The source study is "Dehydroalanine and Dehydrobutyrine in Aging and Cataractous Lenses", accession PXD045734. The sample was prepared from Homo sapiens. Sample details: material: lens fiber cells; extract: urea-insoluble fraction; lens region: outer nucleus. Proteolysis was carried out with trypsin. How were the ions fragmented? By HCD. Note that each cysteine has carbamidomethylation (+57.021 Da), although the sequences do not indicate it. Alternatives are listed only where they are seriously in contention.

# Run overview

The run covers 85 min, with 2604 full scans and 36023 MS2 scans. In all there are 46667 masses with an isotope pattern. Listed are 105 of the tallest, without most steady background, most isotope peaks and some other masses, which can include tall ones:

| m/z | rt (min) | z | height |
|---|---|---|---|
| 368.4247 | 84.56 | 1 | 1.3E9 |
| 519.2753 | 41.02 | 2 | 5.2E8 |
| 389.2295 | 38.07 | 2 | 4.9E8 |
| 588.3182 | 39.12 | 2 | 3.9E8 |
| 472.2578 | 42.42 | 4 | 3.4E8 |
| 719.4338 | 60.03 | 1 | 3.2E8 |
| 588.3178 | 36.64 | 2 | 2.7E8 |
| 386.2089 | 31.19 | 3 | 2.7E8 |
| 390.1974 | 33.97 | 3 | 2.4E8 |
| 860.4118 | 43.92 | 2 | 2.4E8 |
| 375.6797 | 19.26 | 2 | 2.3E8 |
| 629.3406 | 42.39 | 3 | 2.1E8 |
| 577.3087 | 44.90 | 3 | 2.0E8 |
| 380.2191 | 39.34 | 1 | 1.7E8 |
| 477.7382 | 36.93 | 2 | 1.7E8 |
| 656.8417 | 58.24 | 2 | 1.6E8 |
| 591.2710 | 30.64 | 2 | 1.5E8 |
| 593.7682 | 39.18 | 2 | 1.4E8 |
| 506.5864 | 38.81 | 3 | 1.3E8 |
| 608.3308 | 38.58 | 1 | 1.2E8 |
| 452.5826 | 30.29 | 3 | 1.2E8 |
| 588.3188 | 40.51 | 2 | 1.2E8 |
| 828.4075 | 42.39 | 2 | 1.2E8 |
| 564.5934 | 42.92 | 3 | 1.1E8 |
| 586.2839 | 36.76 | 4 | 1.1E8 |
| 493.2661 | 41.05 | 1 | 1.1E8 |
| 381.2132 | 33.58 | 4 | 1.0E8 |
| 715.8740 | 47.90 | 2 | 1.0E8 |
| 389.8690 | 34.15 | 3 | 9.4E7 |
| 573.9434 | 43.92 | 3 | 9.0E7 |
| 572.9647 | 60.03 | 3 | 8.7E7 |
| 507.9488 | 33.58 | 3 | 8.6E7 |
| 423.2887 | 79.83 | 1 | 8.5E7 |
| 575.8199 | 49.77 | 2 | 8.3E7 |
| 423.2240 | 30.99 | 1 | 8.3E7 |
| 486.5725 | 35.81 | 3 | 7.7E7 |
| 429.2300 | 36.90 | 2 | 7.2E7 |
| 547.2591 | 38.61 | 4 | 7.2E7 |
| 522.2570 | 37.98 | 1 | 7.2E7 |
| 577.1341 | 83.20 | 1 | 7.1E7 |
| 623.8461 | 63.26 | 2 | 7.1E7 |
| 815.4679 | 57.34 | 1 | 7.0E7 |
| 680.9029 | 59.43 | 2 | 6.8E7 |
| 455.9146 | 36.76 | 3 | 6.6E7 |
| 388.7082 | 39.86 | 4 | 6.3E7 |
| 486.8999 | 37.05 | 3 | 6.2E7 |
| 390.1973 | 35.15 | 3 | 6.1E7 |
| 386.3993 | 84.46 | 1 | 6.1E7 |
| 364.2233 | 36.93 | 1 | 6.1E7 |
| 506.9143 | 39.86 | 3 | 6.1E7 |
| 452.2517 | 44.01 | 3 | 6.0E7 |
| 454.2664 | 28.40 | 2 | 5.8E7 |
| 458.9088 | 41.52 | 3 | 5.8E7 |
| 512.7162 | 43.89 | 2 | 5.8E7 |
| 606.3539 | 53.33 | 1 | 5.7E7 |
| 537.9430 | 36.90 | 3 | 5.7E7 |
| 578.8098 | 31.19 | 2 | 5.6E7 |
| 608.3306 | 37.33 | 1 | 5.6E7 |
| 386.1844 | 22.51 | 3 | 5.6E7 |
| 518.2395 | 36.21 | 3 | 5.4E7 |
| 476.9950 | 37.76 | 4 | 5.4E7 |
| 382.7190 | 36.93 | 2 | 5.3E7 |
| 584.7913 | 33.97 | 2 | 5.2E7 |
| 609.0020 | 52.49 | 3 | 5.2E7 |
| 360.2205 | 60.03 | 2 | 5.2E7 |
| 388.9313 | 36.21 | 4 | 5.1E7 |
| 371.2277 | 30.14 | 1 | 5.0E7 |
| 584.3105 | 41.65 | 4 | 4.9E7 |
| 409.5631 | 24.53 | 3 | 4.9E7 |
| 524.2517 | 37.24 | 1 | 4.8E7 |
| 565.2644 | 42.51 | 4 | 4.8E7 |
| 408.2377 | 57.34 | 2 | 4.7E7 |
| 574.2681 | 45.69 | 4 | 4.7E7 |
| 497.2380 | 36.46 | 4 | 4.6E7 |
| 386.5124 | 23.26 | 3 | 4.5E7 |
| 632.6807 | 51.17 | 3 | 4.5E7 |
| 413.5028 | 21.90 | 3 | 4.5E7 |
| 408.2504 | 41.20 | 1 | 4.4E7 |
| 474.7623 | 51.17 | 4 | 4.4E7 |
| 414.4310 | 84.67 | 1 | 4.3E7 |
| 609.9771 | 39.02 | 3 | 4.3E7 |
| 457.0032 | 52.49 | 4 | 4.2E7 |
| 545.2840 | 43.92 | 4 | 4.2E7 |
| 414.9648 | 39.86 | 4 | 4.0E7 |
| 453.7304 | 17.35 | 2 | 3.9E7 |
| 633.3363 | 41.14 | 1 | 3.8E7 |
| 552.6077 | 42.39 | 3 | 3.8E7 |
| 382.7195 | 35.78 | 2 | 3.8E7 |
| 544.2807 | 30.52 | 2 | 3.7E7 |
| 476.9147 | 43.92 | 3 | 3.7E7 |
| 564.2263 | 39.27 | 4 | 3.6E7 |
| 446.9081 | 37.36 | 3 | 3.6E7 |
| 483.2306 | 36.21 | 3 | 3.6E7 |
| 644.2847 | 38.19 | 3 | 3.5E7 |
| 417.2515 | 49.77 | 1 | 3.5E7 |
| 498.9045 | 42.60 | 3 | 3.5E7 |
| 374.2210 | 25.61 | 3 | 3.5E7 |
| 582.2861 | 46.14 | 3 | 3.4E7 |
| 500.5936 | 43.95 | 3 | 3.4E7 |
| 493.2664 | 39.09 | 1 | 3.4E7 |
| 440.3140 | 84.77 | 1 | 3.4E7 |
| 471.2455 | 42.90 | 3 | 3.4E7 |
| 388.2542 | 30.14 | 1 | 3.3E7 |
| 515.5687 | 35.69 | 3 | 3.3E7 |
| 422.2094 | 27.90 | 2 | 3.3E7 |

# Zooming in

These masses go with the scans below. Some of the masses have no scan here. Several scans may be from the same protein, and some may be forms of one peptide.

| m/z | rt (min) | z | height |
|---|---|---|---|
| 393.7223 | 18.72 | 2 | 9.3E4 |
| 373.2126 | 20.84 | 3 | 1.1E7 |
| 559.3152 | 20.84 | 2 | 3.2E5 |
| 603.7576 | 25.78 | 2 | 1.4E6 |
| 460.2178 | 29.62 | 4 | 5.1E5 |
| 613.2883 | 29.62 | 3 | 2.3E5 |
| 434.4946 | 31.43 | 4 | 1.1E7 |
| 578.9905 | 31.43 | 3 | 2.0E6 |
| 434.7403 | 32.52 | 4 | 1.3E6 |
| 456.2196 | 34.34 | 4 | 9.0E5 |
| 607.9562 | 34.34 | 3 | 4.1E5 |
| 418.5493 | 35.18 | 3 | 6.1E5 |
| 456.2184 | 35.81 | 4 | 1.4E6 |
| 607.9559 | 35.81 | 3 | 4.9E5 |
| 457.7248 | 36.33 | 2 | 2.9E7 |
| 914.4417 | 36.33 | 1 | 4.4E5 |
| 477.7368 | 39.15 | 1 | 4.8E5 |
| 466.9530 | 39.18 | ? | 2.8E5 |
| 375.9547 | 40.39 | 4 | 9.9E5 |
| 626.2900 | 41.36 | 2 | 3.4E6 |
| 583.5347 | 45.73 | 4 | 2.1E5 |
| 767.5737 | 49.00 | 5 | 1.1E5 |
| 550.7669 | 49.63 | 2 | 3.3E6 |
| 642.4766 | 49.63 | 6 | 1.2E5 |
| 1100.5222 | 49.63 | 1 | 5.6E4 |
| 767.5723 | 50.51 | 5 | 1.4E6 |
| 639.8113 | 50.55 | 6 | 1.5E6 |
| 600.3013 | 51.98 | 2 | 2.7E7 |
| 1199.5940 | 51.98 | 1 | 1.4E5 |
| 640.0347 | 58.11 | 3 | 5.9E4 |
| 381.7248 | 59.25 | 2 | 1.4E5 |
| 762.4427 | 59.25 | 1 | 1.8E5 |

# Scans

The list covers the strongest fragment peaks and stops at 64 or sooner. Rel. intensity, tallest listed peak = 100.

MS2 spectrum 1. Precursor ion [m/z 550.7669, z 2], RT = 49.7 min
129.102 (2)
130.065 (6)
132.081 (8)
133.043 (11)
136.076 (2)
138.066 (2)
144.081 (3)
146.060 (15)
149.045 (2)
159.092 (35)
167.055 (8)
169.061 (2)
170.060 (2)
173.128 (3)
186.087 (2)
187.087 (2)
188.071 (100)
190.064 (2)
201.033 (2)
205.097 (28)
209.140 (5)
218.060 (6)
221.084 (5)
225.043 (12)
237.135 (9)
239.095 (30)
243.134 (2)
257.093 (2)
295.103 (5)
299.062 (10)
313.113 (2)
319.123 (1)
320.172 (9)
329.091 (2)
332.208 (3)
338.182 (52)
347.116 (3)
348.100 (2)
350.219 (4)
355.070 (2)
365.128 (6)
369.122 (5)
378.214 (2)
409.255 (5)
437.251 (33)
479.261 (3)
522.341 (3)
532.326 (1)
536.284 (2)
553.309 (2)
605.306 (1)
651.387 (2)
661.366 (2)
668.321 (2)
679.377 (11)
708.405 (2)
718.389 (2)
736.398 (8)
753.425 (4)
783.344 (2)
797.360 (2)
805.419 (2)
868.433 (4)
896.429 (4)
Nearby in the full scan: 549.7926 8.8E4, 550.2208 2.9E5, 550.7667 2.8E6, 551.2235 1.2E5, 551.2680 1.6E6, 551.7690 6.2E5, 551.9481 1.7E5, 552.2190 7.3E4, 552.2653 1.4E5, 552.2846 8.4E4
Assigned peaks: 133.043 [immonium C(cam)], 159.092 [immonium W], 173.128 [a2], 187.087 [y1-H2O], 205.097 [y1], 320.172 [b3-H2O], 338.182 [b3], 347.116 [y2-H2O], 350.219 [internal LHV], 365.128 [y2], 409.255 [a4], 437.251 [b4], 479.261 [internal HVLE], 532.326 [b5-H2O], 651.387 [a6], 661.366 [b6-H2O], 679.377 [b6], 708.405 [a7], 718.389 [b7-H2O], 736.398 [b7], 868.433 [a8], 896.429 [b8]
ID: SLHVLEGCW, 0.99

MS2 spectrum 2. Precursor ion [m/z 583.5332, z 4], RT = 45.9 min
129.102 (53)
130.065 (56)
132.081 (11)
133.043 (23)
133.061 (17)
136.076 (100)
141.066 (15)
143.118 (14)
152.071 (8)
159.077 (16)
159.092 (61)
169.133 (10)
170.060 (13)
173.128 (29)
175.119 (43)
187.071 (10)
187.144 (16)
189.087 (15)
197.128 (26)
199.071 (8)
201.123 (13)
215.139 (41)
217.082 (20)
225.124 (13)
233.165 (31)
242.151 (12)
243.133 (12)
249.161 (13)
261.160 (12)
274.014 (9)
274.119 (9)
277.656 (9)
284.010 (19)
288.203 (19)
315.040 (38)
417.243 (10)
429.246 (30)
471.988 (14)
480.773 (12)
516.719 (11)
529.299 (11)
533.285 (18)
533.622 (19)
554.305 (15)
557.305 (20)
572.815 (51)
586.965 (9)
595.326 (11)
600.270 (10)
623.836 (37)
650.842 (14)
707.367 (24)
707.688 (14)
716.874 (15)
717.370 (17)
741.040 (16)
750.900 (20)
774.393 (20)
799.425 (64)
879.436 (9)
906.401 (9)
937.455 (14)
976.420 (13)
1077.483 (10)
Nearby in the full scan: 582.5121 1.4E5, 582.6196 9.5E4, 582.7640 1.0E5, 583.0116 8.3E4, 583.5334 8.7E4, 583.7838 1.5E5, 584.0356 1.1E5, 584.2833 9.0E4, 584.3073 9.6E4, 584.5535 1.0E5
Assigned peaks: 133.043 [immonium C(cam)], 175.119 [y1], 215.139 [a2], 225.124 [b2-H2O], 243.133 [b2], 288.203 [y2], 417.243 [y3], 529.299 [y8++], 533.285 [y13+++], 533.622 [y13+++ isotope], 650.842 [y10++], 750.900 [y12++], 799.425 [y13++], 879.436 [y14++]
ID: ELSEDCPSIQDRFHLSEIR, 0.99

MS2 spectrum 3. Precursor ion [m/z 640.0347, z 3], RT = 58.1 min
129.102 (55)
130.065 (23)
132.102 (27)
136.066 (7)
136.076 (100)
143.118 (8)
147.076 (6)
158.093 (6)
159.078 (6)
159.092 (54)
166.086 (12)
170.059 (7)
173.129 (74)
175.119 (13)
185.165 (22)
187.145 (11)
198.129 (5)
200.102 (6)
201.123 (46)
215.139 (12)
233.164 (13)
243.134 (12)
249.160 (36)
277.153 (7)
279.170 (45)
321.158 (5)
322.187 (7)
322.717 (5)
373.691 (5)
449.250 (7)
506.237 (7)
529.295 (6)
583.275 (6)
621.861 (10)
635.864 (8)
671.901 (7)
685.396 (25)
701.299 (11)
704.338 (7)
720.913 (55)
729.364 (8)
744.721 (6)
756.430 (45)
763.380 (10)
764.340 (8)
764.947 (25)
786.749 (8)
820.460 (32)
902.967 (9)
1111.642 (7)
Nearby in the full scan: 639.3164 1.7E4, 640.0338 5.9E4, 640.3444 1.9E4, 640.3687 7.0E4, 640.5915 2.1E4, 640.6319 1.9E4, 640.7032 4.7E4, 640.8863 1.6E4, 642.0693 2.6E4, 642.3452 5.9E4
Assigned peaks: 132.102 [y1], 279.170 [y2], 529.295 [b5], 621.861 [y11++], 635.864 [b11++], 685.396 [b12++], 720.913 [b13++], 756.430 [b14++], 820.460 [b15++]
ID: KGETIFVERPLVAAQFL, 0.99

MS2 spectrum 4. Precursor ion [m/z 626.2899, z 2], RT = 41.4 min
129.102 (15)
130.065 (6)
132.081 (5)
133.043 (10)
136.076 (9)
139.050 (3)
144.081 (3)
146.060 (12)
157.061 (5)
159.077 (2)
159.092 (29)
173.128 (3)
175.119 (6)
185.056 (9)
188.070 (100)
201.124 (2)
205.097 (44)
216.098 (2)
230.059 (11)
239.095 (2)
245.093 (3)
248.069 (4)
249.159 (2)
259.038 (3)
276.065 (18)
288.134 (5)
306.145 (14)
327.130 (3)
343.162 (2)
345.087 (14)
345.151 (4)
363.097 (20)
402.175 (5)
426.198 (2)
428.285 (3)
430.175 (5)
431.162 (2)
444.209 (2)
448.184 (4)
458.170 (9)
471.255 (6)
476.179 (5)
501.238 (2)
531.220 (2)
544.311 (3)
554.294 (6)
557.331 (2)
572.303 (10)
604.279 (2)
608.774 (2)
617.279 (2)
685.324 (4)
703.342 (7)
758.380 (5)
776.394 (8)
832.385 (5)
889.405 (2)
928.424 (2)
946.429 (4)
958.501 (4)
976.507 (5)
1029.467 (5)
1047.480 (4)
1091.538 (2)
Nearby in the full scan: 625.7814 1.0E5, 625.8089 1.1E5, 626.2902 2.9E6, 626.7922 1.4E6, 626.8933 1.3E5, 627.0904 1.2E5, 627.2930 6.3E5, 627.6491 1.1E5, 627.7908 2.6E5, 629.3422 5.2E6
Assigned peaks: 159.092 [immonium W], 205.097 [y1], 288.134 [b3-H2O], 306.145 [b3], 343.162 [y5++], 345.151 [b4-H2O], 402.175 [b5-H2O], 617.279 [parent-H2O++], 685.324 [y5], 832.385 [y6], 889.405 [y7], 928.424 [b9-H2O], 946.429 [b9], 1029.467 [b10-H2O], 1047.480 [b10]
ID: TFGGGFELHTW, 0.98

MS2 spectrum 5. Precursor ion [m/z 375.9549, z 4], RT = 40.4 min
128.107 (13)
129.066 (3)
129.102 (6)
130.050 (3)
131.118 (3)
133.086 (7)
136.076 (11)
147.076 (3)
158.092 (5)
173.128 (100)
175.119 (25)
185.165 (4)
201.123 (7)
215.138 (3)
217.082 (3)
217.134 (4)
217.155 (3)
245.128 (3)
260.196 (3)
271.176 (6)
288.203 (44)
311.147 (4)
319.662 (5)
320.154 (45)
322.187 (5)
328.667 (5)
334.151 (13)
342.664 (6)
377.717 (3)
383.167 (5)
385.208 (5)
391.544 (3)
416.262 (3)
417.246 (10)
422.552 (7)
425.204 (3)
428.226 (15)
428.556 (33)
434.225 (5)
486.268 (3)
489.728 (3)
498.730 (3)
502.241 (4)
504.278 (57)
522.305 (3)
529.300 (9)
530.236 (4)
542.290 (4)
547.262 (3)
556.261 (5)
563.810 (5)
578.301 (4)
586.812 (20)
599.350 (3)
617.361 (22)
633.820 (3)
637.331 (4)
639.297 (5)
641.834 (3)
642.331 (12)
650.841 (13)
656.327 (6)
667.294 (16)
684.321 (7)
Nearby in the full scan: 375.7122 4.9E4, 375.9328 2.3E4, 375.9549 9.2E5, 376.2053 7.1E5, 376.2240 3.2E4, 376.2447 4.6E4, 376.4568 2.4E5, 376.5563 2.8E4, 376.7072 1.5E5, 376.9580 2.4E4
Relative to scan 2, the neutral mass is about 830.31 Da lighter. The peaks in common include that scan's y1, y2, y3, y8++ and y10++.
Assigned peaks: 158.092 [y1-NH3], 173.128 [a2], 175.119 [y1], 201.123 [b2], 217.082 [internal SE], 271.176 [y2-NH3], 288.203 [y2], 377.717 [y6++], 391.544 [y9+++], 417.246 [y3], 434.225 [y10+++], 486.268 [y4-H2O], 504.278 [y4], 529.300 [y8++], 547.262 [internal QDRF], 556.261 [internal DRFH], 578.301 [y9-NH3++], 586.812 [y9++], 599.350 [y5-H2O], 617.361 [y5], 641.834 [y10-H2O++], 642.331 [y10-NH3++], 650.841 [y10++]
ID: SIQDRFHLSEIR, 0.99

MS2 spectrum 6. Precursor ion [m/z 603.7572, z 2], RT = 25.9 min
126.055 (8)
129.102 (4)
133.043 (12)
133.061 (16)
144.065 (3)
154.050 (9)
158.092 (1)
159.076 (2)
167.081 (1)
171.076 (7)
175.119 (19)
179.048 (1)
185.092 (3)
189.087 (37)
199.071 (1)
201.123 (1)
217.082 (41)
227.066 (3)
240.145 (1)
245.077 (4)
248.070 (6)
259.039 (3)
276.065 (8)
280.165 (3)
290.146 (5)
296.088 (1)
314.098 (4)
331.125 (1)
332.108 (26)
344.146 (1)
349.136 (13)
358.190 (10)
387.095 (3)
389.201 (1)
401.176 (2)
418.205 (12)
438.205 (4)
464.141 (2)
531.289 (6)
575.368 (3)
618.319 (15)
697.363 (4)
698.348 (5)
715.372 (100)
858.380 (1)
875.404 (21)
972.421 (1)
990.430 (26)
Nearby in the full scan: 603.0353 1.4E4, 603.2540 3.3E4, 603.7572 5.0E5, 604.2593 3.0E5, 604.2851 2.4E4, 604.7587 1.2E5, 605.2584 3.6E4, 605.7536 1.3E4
Assigned peaks: 133.043 [immonium C(cam)], 158.092 [y1-NH3], 167.081 [internal PS-H2O], 175.119 [y1], 185.092 [internal PS], 189.087 [a2], 199.071 [b2-H2O], 201.123 [internal SI], 217.082 [b2], 227.066 [internal ED-H2O], 245.077 [internal ED], 248.070 [internal DC-CO], 276.065 [internal DC], 290.146 [y2], 314.098 [b3-H2O], 332.108 [b3], 358.190 [y6++], 401.176 [y3-NH3], 418.205 [y3], 438.205 [y7++], 531.289 [y4], 618.319 [y5], 697.363 [y6-H2O], 698.348 [y6-NH3], 715.372 [y6], 858.380 [y7-NH3], 875.404 [y7], 972.421 [y8-H2O], 990.430 [y8]
ID: SEDCPSIQDR, 0.99

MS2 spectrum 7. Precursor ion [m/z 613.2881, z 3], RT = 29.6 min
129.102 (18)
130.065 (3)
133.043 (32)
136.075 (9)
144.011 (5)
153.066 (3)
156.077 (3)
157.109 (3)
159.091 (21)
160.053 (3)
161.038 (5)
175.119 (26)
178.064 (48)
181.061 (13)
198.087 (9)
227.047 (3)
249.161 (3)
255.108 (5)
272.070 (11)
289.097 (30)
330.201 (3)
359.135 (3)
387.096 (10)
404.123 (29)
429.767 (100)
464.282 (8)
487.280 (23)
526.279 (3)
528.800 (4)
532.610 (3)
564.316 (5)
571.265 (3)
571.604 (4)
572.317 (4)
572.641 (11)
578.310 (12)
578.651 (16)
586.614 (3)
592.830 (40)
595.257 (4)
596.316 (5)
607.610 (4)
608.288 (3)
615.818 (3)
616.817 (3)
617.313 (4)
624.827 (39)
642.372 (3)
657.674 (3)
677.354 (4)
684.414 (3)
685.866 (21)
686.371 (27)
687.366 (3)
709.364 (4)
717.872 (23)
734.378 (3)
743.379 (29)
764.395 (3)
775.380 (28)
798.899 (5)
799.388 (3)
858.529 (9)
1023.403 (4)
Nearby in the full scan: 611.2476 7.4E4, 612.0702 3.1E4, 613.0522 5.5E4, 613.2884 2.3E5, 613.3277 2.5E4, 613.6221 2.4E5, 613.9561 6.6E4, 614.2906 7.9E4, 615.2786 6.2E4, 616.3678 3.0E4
Assigned peaks: 133.043 [a1], 157.109 [y1-H2O], 159.091 [immonium W], 175.119 [y1], 272.070 [b2-NH3], 289.097 [b2], 330.201 [y6++], 359.135 [internal DWG], 387.096 [b3-NH3], 404.123 [b3], 429.767 [y8++], 487.280 [y9++], 564.316 [y11-CH4SO++], 592.830 [y12-CH4SO++], 596.316 [y11++], 607.610 [parent-NH3+++], 615.818 [y12-H2O++], 624.827 [y12++], 642.372 [y6-NH3], 685.866 [y13-CH4SO++], 686.371 [y13-CH4SO++ isotope], 717.872 [y13++], 743.379 [y14-CH4SO++], 775.380 [y14++], 858.529 [y8]
ID: CQDWGAM[Oxidation]DAKAGSLRR, 0.99

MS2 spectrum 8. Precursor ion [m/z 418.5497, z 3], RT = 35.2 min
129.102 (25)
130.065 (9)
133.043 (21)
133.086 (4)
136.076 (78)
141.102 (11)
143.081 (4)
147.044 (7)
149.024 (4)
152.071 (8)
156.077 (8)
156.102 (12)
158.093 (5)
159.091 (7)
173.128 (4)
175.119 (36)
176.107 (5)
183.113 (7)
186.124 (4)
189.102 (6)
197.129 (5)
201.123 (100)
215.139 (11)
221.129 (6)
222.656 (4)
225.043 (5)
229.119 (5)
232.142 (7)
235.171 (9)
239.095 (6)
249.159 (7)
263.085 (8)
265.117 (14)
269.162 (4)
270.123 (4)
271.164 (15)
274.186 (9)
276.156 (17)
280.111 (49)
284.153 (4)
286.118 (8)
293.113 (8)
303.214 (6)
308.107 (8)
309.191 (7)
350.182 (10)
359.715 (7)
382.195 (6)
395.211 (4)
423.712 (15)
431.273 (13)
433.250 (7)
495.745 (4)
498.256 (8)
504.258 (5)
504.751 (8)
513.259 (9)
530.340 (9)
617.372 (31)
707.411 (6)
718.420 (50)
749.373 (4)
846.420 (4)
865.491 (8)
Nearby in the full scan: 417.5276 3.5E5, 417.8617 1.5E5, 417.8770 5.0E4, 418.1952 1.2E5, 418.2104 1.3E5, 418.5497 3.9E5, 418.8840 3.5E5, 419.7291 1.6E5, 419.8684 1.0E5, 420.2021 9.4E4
Assigned peaks: 133.043 [immonium C(cam)], 158.093 [y1-NH3], 175.119 [y1], 201.123 [a2], 229.119 [b2], 303.214 [y2], 309.191 [y5++], 359.715 [y6++], 431.273 [y3], 433.250 [y7++], 504.258 [y8-H2O++], 504.751 [y8-NH3++], 513.259 [y8++], 530.340 [y4], 617.372 [y5], 718.420 [y6], 865.491 [y7]
ID: DICFTSVQKR, 0.99

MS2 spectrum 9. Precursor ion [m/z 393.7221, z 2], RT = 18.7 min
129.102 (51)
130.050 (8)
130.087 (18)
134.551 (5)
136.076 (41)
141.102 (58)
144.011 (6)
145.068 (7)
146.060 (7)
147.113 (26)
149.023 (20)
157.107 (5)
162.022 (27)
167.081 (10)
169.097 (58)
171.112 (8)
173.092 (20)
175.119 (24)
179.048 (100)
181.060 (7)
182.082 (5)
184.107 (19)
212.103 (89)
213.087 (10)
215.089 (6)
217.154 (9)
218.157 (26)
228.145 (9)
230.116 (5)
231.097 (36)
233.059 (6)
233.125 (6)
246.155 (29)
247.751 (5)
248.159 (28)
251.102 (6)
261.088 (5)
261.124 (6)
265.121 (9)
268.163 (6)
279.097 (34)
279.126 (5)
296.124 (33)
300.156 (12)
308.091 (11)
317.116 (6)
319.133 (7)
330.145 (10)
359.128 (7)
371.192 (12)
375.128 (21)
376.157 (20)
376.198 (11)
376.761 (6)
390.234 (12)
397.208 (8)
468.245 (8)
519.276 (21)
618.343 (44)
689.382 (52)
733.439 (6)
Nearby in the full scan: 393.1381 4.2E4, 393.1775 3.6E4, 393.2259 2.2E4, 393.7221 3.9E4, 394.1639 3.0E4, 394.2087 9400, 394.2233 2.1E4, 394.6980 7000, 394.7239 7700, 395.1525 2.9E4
Assigned peaks: 129.102 [y1-H2O], 130.087 [y1-NH3], 141.102 [a2], 147.113 [y1], 169.097 [b2], 248.159 [y2], 268.163 [b3], 300.156 [internal AVE], 371.192 [internal AVEA], 390.234 [y4], 397.208 [b4], 468.245 [b5], 519.276 [y5], 618.343 [y6], 689.382 [y7]
ID: PAVEAATK, 0.99

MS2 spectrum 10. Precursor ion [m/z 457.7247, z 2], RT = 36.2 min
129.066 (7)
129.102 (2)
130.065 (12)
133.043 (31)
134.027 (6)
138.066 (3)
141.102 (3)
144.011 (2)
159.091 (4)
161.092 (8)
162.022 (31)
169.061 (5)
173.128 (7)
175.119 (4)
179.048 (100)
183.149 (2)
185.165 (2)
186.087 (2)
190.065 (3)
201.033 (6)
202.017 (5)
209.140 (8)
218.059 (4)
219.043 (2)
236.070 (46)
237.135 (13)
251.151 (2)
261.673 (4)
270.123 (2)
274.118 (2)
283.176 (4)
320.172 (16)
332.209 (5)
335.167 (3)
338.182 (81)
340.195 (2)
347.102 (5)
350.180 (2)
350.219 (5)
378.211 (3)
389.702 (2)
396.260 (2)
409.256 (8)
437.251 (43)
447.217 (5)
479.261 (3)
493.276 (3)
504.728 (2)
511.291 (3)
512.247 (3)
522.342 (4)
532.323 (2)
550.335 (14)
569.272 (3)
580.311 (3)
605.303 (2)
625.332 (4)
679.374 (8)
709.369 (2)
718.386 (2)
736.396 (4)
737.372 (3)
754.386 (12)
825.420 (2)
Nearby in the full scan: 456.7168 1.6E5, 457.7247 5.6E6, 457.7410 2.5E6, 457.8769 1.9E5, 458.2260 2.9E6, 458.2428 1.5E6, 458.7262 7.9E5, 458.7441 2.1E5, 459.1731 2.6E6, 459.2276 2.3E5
Compared with scan 1, this peptide measures about 186.08 Da lighter. Recurring here: scan 1's b3, b4, b6 and b7. Shifted by that mass: that scan's y2 to 179.048 (y1 here).
Assigned peaks: 133.043 [immonium C(cam)], 173.128 [a2], 179.048 [y1], 209.140 [internal HV-CO], 218.059 [y2-H2O], 236.070 [y2], 237.135 [internal HV], 251.151 [internal LH], 320.172 [b3-H2O], 338.182 [b3], 340.195 [b6++], 347.102 [y3-H2O], 350.219 [internal LHV], 409.256 [a4], 437.251 [b4], 479.261 [internal HVLE], 522.342 [a5], 532.323 [b5-H2O], 550.335 [b5], 679.374 [b6], 718.386 [b7-H2O], 736.396 [b7]
ID: SLHVLEGC, 0.98

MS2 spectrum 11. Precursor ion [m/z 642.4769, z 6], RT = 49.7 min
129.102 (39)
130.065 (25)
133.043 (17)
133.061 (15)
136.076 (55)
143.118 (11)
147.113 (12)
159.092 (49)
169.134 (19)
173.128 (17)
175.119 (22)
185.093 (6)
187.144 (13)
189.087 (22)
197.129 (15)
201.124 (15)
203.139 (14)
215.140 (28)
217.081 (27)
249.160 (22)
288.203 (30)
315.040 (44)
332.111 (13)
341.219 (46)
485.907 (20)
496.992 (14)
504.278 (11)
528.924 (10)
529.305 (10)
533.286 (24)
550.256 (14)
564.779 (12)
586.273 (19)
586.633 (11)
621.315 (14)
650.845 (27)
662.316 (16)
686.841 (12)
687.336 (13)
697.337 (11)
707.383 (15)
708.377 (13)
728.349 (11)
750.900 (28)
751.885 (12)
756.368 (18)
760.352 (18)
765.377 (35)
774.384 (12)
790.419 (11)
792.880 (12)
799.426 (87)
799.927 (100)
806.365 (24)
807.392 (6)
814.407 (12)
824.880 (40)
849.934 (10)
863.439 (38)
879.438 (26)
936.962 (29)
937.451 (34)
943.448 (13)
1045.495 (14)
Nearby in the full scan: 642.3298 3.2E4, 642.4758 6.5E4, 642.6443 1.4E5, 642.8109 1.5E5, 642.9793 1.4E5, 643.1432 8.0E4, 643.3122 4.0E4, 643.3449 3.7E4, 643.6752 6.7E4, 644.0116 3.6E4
Relative to scan 2, the neutral mass is about 1518.71 Da heavier. Shared peaks include scan 2's y1, y2, y8++, y10++, y12++, y13++, y13+++ and y14++.
Assigned peaks: 133.043 [immonium C(cam)], 136.076 [immonium Y], 175.119 [y1], 249.160 [a2], 288.203 [y2], 332.111 [internal SED], 504.278 [y4], 529.305 [y8++], 533.286 [y13+++], 550.256 [b13+++], 564.779 [b9++], 586.633 [y14+++], 621.315 [b10++], 650.845 [y10++], 686.841 [b11++], 707.383 [y11++], 750.900 [y12++], 760.352 [b12++], 790.419 [y13-H2O++], 799.426 [y13++], 799.927 [y13++ isotope], 806.365 [b6], 824.880 [b13++], 879.438 [y14++], 936.962 [y15++]
ID: LYEREDHKGLMM[Oxidation]ELSEDCPSIQDRFHLSEIR, 0.80 / LYEREDHKGLM[Oxidation]MELSEDCPSIQDRFHLSEIR, 0.15

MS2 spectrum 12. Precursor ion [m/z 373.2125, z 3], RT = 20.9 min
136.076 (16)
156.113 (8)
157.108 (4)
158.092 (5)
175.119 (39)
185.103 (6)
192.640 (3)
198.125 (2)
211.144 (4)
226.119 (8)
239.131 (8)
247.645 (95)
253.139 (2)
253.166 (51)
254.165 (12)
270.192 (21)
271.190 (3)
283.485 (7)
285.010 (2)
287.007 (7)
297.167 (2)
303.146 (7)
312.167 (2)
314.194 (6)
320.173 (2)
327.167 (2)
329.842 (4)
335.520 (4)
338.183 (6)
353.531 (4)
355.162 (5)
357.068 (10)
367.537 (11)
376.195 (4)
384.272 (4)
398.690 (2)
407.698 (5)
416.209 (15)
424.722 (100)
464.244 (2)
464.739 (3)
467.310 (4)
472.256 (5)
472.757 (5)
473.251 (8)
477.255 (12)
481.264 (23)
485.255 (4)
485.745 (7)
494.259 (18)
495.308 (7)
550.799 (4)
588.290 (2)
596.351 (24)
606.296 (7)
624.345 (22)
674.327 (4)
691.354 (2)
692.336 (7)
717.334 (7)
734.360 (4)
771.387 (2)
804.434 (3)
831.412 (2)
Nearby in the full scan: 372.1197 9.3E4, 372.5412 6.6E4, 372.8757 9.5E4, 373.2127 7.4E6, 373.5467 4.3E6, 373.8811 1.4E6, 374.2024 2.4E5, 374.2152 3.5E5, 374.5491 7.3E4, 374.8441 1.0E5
Assigned peaks: 136.076 [immonium Y], 157.108 [y1-H2O], 158.092 [y1-NH3], 175.119 [y1], 198.125 [internal PQ-CO], 226.119 [internal PQ], 239.131 [y3-NH3++], 247.645 [y3++], 253.166 [b2-NH3], 270.192 [b2], 283.485 [y6+++], 312.167 [y4++], 314.194 [y2-NH3], 320.173 [internal YR], 335.520 [y7+++], 355.162 [internal PQE], 367.537 [parent-NH3+++], 376.195 [y5++], 416.209 [y6-NH3++], 424.722 [y6++], 467.310 [a4], 472.256 [b7++], 472.757 [b7++ isotope], 477.255 [y3-NH3], 494.259 [y7-NH3++], 495.308 [b4], 596.351 [a5], 606.296 [y4-NH3], 624.345 [b5], 674.327 [internal PQEYR], 734.360 [y5-NH3], 831.412 [y6-NH3]
ID: LRPQEYRR, 0.99

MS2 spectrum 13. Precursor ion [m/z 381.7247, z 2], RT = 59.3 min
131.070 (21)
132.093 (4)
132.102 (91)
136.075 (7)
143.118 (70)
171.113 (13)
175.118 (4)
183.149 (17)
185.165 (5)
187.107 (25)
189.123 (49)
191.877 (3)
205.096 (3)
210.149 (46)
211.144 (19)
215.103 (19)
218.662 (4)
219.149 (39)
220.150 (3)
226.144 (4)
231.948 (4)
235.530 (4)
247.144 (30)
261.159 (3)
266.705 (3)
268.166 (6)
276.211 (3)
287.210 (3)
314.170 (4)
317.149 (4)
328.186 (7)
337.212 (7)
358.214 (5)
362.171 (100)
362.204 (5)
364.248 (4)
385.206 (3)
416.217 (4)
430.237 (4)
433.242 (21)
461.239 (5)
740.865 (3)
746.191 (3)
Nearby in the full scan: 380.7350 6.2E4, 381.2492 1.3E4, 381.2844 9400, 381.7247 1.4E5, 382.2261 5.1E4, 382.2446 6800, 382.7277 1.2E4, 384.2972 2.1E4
Assigned peaks: 132.102 [y1], 171.113 [y2-H2O], 187.107 [internal VD-CO], 189.123 [y2], 215.103 [internal VD], 219.149 [a2], 220.150 [a2 isotope], 247.144 [b2], 314.170 [internal VDV], 328.186 [internal DVL], 362.171 [b3], 385.206 [internal DVLG], 433.242 [a4], 461.239 [b4]
ID: FVDVLGL, 0.95

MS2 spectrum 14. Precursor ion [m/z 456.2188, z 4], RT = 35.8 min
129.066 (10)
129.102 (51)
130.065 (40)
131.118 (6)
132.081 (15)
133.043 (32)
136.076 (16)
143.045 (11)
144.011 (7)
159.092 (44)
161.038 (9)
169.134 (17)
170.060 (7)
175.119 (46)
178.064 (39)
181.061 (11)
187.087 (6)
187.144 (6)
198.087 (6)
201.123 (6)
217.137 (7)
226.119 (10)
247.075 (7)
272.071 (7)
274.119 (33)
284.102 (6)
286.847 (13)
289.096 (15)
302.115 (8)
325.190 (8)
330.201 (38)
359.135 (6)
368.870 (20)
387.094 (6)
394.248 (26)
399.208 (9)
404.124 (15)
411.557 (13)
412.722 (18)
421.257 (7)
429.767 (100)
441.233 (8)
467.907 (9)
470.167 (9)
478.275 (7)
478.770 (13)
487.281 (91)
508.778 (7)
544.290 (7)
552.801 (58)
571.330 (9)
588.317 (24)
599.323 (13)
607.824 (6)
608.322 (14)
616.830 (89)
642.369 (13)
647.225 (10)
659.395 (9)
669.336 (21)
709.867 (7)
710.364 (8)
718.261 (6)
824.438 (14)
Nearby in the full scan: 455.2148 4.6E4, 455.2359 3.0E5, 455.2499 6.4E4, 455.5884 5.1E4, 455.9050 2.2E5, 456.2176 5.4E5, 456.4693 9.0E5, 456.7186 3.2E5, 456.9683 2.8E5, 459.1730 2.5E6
Compared with scan 7, the neutral mass is about 16.00 Da lighter. Shared peaks include scan 7's b2, b3, y1, y6++, y8++ and y9++. Moved by the same mass, divided by the ion's charge: scan 7's y11++ to 588.317, y12++ to 616.830, y13++ to 709.867.
Assigned peaks: 129.066 [internal GA], 133.043 [a1], 159.092 [immonium W], 175.119 [y1], 201.123 [internal SL], 247.075 [internal MD], 272.071 [b2-NH3], 274.119 [internal DW-CO], 286.847 [y8+++], 289.096 [b2], 302.115 [internal DW], 325.190 [y9+++], 330.201 [y6++], 359.135 [internal DWG], 368.870 [y10+++], 387.094 [b3-NH3], 394.248 [y7++], 404.124 [b3], 411.557 [y12+++], 421.257 [y8-NH3++], 429.767 [y8++], 478.275 [y9-H2O++], 478.770 [y9-NH3++], 487.281 [y9++], 544.290 [y10-NH3++], 552.801 [y10++], 571.330 [y5-NH3], 588.317 [y11++], 607.824 [y12-H2O++], 608.322 [y12-NH3++], 616.830 [y12++], 642.369 [y6-NH3], 647.225 [b5], 659.395 [y6], 709.867 [y13++], 710.364 [y13++ isotope], 718.261 [b6]
ID: CQDWGAMDAKAGSLRR, 0.99

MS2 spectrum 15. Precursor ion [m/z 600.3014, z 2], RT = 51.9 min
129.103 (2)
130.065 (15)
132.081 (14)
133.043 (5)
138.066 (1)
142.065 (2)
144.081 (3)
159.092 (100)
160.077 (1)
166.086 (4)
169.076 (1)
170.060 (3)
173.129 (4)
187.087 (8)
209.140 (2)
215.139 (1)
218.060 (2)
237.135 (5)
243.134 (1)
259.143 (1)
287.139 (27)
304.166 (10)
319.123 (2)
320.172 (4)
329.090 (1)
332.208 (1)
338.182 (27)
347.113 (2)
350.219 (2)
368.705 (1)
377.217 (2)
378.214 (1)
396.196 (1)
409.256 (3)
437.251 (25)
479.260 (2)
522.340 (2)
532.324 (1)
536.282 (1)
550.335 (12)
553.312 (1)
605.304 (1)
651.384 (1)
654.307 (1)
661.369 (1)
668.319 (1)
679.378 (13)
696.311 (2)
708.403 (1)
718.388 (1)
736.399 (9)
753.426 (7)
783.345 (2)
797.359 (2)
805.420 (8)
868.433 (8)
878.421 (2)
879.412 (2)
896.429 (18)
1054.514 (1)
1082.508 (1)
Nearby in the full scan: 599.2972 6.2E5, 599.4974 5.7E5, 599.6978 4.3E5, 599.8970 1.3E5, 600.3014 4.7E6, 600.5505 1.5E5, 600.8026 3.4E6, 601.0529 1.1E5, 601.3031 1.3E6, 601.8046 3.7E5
Relative to scan 1, this peptide measures about 99.07 Da heavier. Shared peaks include scan 1's b3, b4, b6, b7 and b8. Moved by the same mass: that scan's y1 to 304.166 (y2 here).
Assigned peaks: 133.043 [immonium C(cam)], 159.092 [immonium W], 173.129 [a2], 209.140 [internal HV-CO], 215.139 [internal LE-CO], 218.060 [internal GC], 237.135 [internal HV], 243.134 [internal LE], 304.166 [y2], 320.172 [b3-H2O], 338.182 [b3], 350.219 [internal LHV], 368.705 [b7++], 409.256 [a4], 437.251 [b4], 479.260 [internal HVLE], 522.340 [a5], 532.324 [b5-H2O], 550.335 [b5], 651.384 [a6], 661.369 [b6-H2O], 679.378 [b6], 708.403 [a7], 718.388 [b7-H2O], 736.399 [b7], 868.433 [a8], 878.421 [b8-H2O], 896.429 [b8], 1054.514 [a9], 1082.508 [b9]
ID: SLHVLEGCWV, 0.99

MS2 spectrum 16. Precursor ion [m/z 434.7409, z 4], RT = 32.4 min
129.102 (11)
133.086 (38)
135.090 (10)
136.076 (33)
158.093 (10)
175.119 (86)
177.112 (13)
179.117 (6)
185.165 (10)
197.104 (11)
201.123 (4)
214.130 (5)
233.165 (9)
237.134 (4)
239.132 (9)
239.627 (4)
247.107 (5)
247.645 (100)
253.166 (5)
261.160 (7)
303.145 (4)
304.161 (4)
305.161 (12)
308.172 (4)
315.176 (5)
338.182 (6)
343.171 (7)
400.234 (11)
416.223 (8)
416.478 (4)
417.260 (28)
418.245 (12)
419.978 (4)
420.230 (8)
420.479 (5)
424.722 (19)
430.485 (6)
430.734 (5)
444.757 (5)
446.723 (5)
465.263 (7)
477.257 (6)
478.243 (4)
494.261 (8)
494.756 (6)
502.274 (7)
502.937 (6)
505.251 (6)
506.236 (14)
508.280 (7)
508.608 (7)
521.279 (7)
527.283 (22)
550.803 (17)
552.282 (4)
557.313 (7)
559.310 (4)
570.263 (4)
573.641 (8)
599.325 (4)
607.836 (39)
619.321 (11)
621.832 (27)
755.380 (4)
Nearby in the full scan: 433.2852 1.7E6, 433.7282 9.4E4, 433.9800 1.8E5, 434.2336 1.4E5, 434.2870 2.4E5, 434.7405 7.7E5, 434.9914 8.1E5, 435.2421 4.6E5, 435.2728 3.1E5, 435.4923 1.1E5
Relative to scan 12, this peptide measures about 618.32 Da heavier. Recurring here: that scan's y1, y3++ and y6++.
Assigned peaks: 136.076 [immonium Y], 158.093 [y1-NH3], 175.119 [y1], 197.104 [b2-NH3], 214.130 [b2], 239.132 [y3-NH3++], 247.645 [y3++], 315.176 [a3], 343.171 [b3], 424.722 [y6++], 430.485 [parent-NH3++++], 430.734 [parent-NH3++++ isotope], 444.757 [b7++], 465.263 [y10+++], 477.257 [y3-NH3], 478.243 [a4], 494.261 [y7-NH3++], 506.236 [b4], 508.280 [y11+++], 521.279 [b12+++], 550.803 [y8-NH3++], 557.313 [b9++], 559.310 [y8++], 619.321 [b5], 621.832 [b10++]
ID: GRQ[Deamidated]YLLRPQEYRR, 0.98

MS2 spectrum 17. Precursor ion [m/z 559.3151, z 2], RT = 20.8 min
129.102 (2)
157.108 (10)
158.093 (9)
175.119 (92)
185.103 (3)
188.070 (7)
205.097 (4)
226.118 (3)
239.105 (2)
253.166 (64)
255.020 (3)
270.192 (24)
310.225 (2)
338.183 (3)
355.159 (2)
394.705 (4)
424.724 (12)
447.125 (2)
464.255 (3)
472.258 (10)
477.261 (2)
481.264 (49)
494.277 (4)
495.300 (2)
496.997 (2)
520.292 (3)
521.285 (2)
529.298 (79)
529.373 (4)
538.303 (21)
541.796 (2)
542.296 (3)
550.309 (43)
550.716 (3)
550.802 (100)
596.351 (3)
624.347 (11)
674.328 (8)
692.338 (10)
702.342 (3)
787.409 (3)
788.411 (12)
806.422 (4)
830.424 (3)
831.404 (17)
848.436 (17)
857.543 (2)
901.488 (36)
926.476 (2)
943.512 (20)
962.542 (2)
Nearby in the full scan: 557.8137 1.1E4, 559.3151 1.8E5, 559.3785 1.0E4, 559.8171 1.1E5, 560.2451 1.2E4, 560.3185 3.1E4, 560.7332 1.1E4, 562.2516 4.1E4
Same neutral mass as scan 12, in a different charge state and at about the same time. Recurring here: that scan's b2, b4, b5, b7++, y1 and y6++.
Assigned peaks: 157.108 [y1-H2O], 158.093 [y1-NH3], 175.119 [y1], 226.118 [internal PQ], 253.166 [b2-NH3], 270.192 [b2], 355.159 [internal PQE], 424.724 [y6++], 472.258 [b7++], 477.261 [y3-NH3], 494.277 [y3], 495.300 [b4], 550.309 [parent-H2O++], 550.802 [parent-NH3++], 596.351 [a5], 624.347 [b5], 674.328 [internal PQEYR], 787.409 [b6], 830.424 [y6-H2O], 831.404 [y6-NH3], 848.436 [y6], 926.476 [b7-NH3], 943.512 [b7]
ID: LRPQEYRR, 0.95

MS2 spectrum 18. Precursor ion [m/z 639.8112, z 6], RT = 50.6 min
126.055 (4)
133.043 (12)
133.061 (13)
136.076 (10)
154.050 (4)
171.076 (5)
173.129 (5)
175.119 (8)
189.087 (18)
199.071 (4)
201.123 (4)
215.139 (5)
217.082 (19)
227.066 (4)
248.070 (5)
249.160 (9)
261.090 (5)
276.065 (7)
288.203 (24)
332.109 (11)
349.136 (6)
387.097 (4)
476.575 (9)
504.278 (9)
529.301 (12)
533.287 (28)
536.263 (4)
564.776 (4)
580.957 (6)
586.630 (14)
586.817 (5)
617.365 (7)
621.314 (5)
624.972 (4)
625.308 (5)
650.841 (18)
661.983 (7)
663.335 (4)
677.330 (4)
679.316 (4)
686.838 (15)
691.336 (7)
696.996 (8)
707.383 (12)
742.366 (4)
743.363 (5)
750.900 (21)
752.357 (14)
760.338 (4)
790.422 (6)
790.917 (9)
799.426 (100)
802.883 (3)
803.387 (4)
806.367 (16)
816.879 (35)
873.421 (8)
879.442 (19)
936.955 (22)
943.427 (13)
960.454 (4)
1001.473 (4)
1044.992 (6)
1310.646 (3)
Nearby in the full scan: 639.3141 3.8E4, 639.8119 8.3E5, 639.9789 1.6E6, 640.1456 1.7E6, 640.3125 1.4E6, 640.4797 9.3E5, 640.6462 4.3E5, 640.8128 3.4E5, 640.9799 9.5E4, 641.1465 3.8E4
Compared with scan 2, the neutral mass is about 1502.72 Da heavier. Recurring here: that scan's y1, y2, y8++, y10++, y12++, y13++, y13+++ and y14++.
Assigned peaks: 133.043 [immonium C(cam)], 136.076 [immonium Y], 173.129 [internal LS-CO], 175.119 [y1], 189.087 [internal SE-CO], 199.071 [internal SE-H2O], 201.123 [internal LS], 217.082 [internal SE], 248.070 [internal DC-CO], 249.160 [a2], 261.090 [internal ME], 276.065 [internal DC], 288.203 [y2], 332.109 [internal SED], 504.278 [y4], 529.301 [y8++], 533.287 [y13+++], 536.263 [b8++], 564.776 [b9++], 586.630 [y14+++], 586.817 [y9++], 617.365 [y5], 621.314 [b10++], 624.972 [y15+++], 625.308 [y15+++ isotope], 650.841 [y10++], 686.838 [b11++], 691.336 [b5], 696.996 [y17+++], 707.383 [y11++], 750.900 [y12++], 752.357 [b12++], 790.422 [y13-H2O++], 790.917 [y13-NH3++], 799.426 [y13++], 806.367 [b6], 816.879 [b13++], 873.421 [b14++], 879.442 [y14++], 936.955 [y15++], 943.427 [b7], 1001.473 [y16++], 1044.992 [y17++]
ID: LYEREDHKGLMMELSEDCPSIQDRFHLSEIR, 0.99

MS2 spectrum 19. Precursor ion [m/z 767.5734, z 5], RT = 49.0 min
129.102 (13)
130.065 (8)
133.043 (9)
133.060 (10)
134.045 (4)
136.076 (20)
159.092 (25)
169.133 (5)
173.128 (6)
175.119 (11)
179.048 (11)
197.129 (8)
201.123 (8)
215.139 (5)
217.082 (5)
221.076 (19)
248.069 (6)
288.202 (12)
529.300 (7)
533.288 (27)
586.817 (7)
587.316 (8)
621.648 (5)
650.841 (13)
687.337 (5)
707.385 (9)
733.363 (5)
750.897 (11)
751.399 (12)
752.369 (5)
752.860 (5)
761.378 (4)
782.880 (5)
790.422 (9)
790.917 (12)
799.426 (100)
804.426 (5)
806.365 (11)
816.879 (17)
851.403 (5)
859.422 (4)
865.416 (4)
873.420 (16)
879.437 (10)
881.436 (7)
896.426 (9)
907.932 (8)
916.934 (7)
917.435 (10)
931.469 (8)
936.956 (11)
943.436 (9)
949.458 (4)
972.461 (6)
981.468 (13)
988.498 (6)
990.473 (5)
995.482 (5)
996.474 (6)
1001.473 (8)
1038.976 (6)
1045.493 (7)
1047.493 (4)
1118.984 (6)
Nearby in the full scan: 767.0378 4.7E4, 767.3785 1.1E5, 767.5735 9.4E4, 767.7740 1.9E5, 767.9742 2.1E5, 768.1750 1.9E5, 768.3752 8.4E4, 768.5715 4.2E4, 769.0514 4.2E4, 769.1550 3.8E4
Same neutral mass as scan 18, in a different charge state, but 2 min earlier. Recurring here: that scan's y10++, y11++, y12++, y13++, y13+++, y14++, y15++ and y16++.
Assigned peaks: 133.043 [immonium C(cam)], 136.076 [immonium Y], 173.128 [internal LS-CO], 175.119 [y1], 201.123 [internal LS], 217.082 [internal SE], 288.202 [y2], 529.300 [y8++], 533.288 [y13+++], 586.817 [y9++], 587.316 [y9++ isotope], 650.841 [y10++], 707.385 [y11++], 750.897 [y12++], 751.399 [y12++ isotope], 752.369 [b12++], 790.422 [y13-H2O++], 790.917 [y13-NH3++], 799.426 [y13++], 806.365 [b6], 816.879 [b13++], 873.420 [b14++], 879.437 [y14++], 907.932 [b15-H2O++], 916.934 [b15++], 917.435 [b15++ isotope], 936.956 [y15++], 943.436 [b7], 972.461 [b16-H2O++], 981.468 [b16++], 1001.473 [y16++], 1038.976 [b17++], 1118.984 [b18++]
ID: LYEREDHKGLMMELSEDCPSIQDRFHLSEIR, 0.99

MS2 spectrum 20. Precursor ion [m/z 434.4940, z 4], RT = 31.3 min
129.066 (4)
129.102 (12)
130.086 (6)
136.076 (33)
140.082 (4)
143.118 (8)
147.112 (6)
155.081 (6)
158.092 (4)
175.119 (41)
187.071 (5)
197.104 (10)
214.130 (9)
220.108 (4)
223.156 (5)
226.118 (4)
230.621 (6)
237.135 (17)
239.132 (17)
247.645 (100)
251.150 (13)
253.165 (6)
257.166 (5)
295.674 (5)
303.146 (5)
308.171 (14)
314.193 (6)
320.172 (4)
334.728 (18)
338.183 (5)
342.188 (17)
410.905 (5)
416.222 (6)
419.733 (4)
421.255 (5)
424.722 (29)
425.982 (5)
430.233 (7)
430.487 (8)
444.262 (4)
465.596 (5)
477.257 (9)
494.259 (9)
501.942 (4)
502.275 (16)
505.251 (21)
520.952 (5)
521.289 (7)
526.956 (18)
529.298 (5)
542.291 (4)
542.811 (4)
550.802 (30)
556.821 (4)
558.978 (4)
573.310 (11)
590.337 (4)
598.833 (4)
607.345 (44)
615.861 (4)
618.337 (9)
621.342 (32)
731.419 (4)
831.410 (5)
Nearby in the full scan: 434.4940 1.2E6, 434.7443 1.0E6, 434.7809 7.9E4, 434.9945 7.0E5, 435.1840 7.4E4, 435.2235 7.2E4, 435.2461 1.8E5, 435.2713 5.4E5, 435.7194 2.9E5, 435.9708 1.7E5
Against scan 16, the neutral mass is about 0.99 Da lighter. Recurring here: that scan's b2, y1, y3++ and y6++. Shifted by that mass, divided by the ion's charge: scan 16's b3 to 342.188, b4 to 505.251, b5 to 618.337, b7++ to 444.262, b9++ to 556.821.
Assigned peaks: 136.076 [immonium Y], 158.092 [y1-NH3], 175.119 [y1], 197.104 [b2-NH3], 214.130 [b2], 226.118 [internal PQ], 239.132 [y3-NH3++], 247.645 [y3++], 314.193 [a3], 320.172 [internal YR], 342.188 [b3], 410.905 [y9+++], 424.722 [y6++], 430.233 [parent-NH3++++], 430.487 [parent-NH3++++ isotope], 444.262 [b7++], 477.257 [y3-NH3], 494.259 [y7-NH3++], 505.251 [b4], 520.952 [b12+++], 521.289 [b12+++ isotope], 550.802 [y8-NH3++], 556.821 [b9++], 590.337 [a5], 607.345 [y9-NH3++], 615.861 [y9++], 618.337 [b5], 621.342 [b10++], 731.419 [b6], 831.410 [y6-NH3]
ID: GRQYLLRPQEYRR, 0.99

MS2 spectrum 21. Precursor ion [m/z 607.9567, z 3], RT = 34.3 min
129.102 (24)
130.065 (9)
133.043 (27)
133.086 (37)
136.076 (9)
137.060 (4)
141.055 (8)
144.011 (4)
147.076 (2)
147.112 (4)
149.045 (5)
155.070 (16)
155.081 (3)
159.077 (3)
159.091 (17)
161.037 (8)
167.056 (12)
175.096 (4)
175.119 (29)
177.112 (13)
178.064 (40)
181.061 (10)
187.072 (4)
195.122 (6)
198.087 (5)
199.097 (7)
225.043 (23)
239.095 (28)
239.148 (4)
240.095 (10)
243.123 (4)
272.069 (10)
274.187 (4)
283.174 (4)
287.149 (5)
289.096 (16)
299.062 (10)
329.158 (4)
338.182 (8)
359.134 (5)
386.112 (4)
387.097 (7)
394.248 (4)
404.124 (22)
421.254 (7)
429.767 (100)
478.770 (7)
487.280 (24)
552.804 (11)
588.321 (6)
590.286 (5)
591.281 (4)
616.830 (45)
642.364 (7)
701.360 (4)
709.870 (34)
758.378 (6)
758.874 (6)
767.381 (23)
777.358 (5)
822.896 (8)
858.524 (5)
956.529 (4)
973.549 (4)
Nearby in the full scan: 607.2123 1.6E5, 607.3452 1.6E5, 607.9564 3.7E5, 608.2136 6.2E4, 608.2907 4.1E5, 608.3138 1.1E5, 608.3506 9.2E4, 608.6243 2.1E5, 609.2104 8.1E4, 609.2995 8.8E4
Same neutral mass as scan 14, at another charge. Recurring here: that scan's y1, y7++, y8++, y9++, y10++, y11++, y12++ and y13++.
Assigned peaks: 133.043 [a1], 159.077 [internal DA-CO], 159.091 [immonium W], 175.119 [y1], 187.072 [internal DA], 272.069 [b2-NH3], 289.096 [b2], 359.134 [internal DWG], 386.112 [b3-H2O], 387.097 [b3-NH3], 394.248 [y7++], 404.124 [b3], 421.254 [y8-NH3++], 429.767 [y8++], 478.770 [y9-NH3++], 487.280 [y9++], 552.804 [y10++], 588.321 [y11++], 616.830 [y12++], 642.364 [y6-NH3], 701.360 [y13-NH3++], 709.870 [y13++], 758.378 [y14-H2O++], 758.874 [y14-NH3++], 767.381 [y14++], 822.896 [y15-NH3++], 858.524 [y8], 956.529 [y9-NH3], 973.549 [y9]
ID: CQDWGAMDAKAGSLRR, 0.99

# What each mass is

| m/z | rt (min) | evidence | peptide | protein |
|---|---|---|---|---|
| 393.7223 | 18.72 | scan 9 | PAVEAATK | SPTBN1 |
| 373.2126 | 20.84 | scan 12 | LRPQEYRR | CRYGC |
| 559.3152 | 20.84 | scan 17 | LRPQEYRR | CRYGC |
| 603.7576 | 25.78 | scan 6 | SEDCPSIQDR | CRYGC |
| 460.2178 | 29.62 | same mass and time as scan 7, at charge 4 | CQDWGAM[Oxidation]DAKAGSLRR | CRYGC |
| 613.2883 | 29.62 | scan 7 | CQDWGAM[Oxidation]DAKAGSLRR | CRYGC |
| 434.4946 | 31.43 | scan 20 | GRQYLLRPQEYRR | CRYGC |
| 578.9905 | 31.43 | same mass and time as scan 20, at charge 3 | GRQYLLRPQEYRR | CRYGC |
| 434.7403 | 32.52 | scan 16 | GRQ[Deamidated]YLLRPQEYRR | CRYGC |
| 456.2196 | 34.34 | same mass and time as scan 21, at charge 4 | CQDWGAMDAKAGSLRR | CRYGC |
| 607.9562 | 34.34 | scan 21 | CQDWGAMDAKAGSLRR | CRYGC |
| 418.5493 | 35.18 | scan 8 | DICFTSVQKR | PGAM1 |
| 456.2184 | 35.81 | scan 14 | CQDWGAMDAKAGSLRR | CRYGC |
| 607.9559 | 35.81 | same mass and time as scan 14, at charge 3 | CQDWGAMDAKAGSLRR | CRYGC |
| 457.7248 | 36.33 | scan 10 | SLHVLEGC | CRYGC (or a close relative) |
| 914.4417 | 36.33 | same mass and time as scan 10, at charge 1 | SLHVLEGC | CRYGC (or a close relative) |
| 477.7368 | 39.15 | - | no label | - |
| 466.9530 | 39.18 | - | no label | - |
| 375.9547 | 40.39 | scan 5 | SIQDRFHLSEIR | CRYGC |
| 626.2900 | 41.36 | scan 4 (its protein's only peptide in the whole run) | TFGGGFELHTW | FCSK (rests on one peptide) |
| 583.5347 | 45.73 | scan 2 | ELSEDCPSIQDRFHLSEIR | CRYGC |
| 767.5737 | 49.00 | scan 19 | LYEREDHKGLMMELSEDCPSIQDRFHLSEIR | CRYGC |
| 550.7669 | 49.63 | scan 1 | SLHVLEGCW | CRYGC (or a close relative) |
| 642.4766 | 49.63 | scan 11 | LYEREDHKGLMM[Oxidation]ELSEDCPSIQDRFHLSEIR (site uncertain) | CRYGC |
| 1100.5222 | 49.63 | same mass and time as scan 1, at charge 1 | SLHVLEGCW | CRYGC (or a close relative) |
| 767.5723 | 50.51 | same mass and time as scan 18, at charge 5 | LYEREDHKGLMMELSEDCPSIQDRFHLSEIR | CRYGC |
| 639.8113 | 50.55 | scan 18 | LYEREDHKGLMMELSEDCPSIQDRFHLSEIR | CRYGC |
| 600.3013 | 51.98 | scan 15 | SLHVLEGCWV | CRYGC (or a close relative) |
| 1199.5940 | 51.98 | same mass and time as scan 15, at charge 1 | SLHVLEGCWV | CRYGC (or a close relative) |
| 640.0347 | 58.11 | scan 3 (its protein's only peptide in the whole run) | KGETIFVERPLVAAQFL | SMYD5 (rests on one peptide) |
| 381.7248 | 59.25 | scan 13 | FVDVLGL | UCHL1 |
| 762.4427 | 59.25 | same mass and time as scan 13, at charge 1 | FVDVLGL | UCHL1 |

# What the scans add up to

- Scans 1, 2, 5, 6, 7, 10, 11, 12, 14, 15, 16, 17, 18, 19, 20 and 21: 10 peptides of Gamma-crystallin C (CRYGC, P07315). These scans cover residues 92-132 and 141-169 of its 174 residues. 3 of the peptides could also come from a close relative.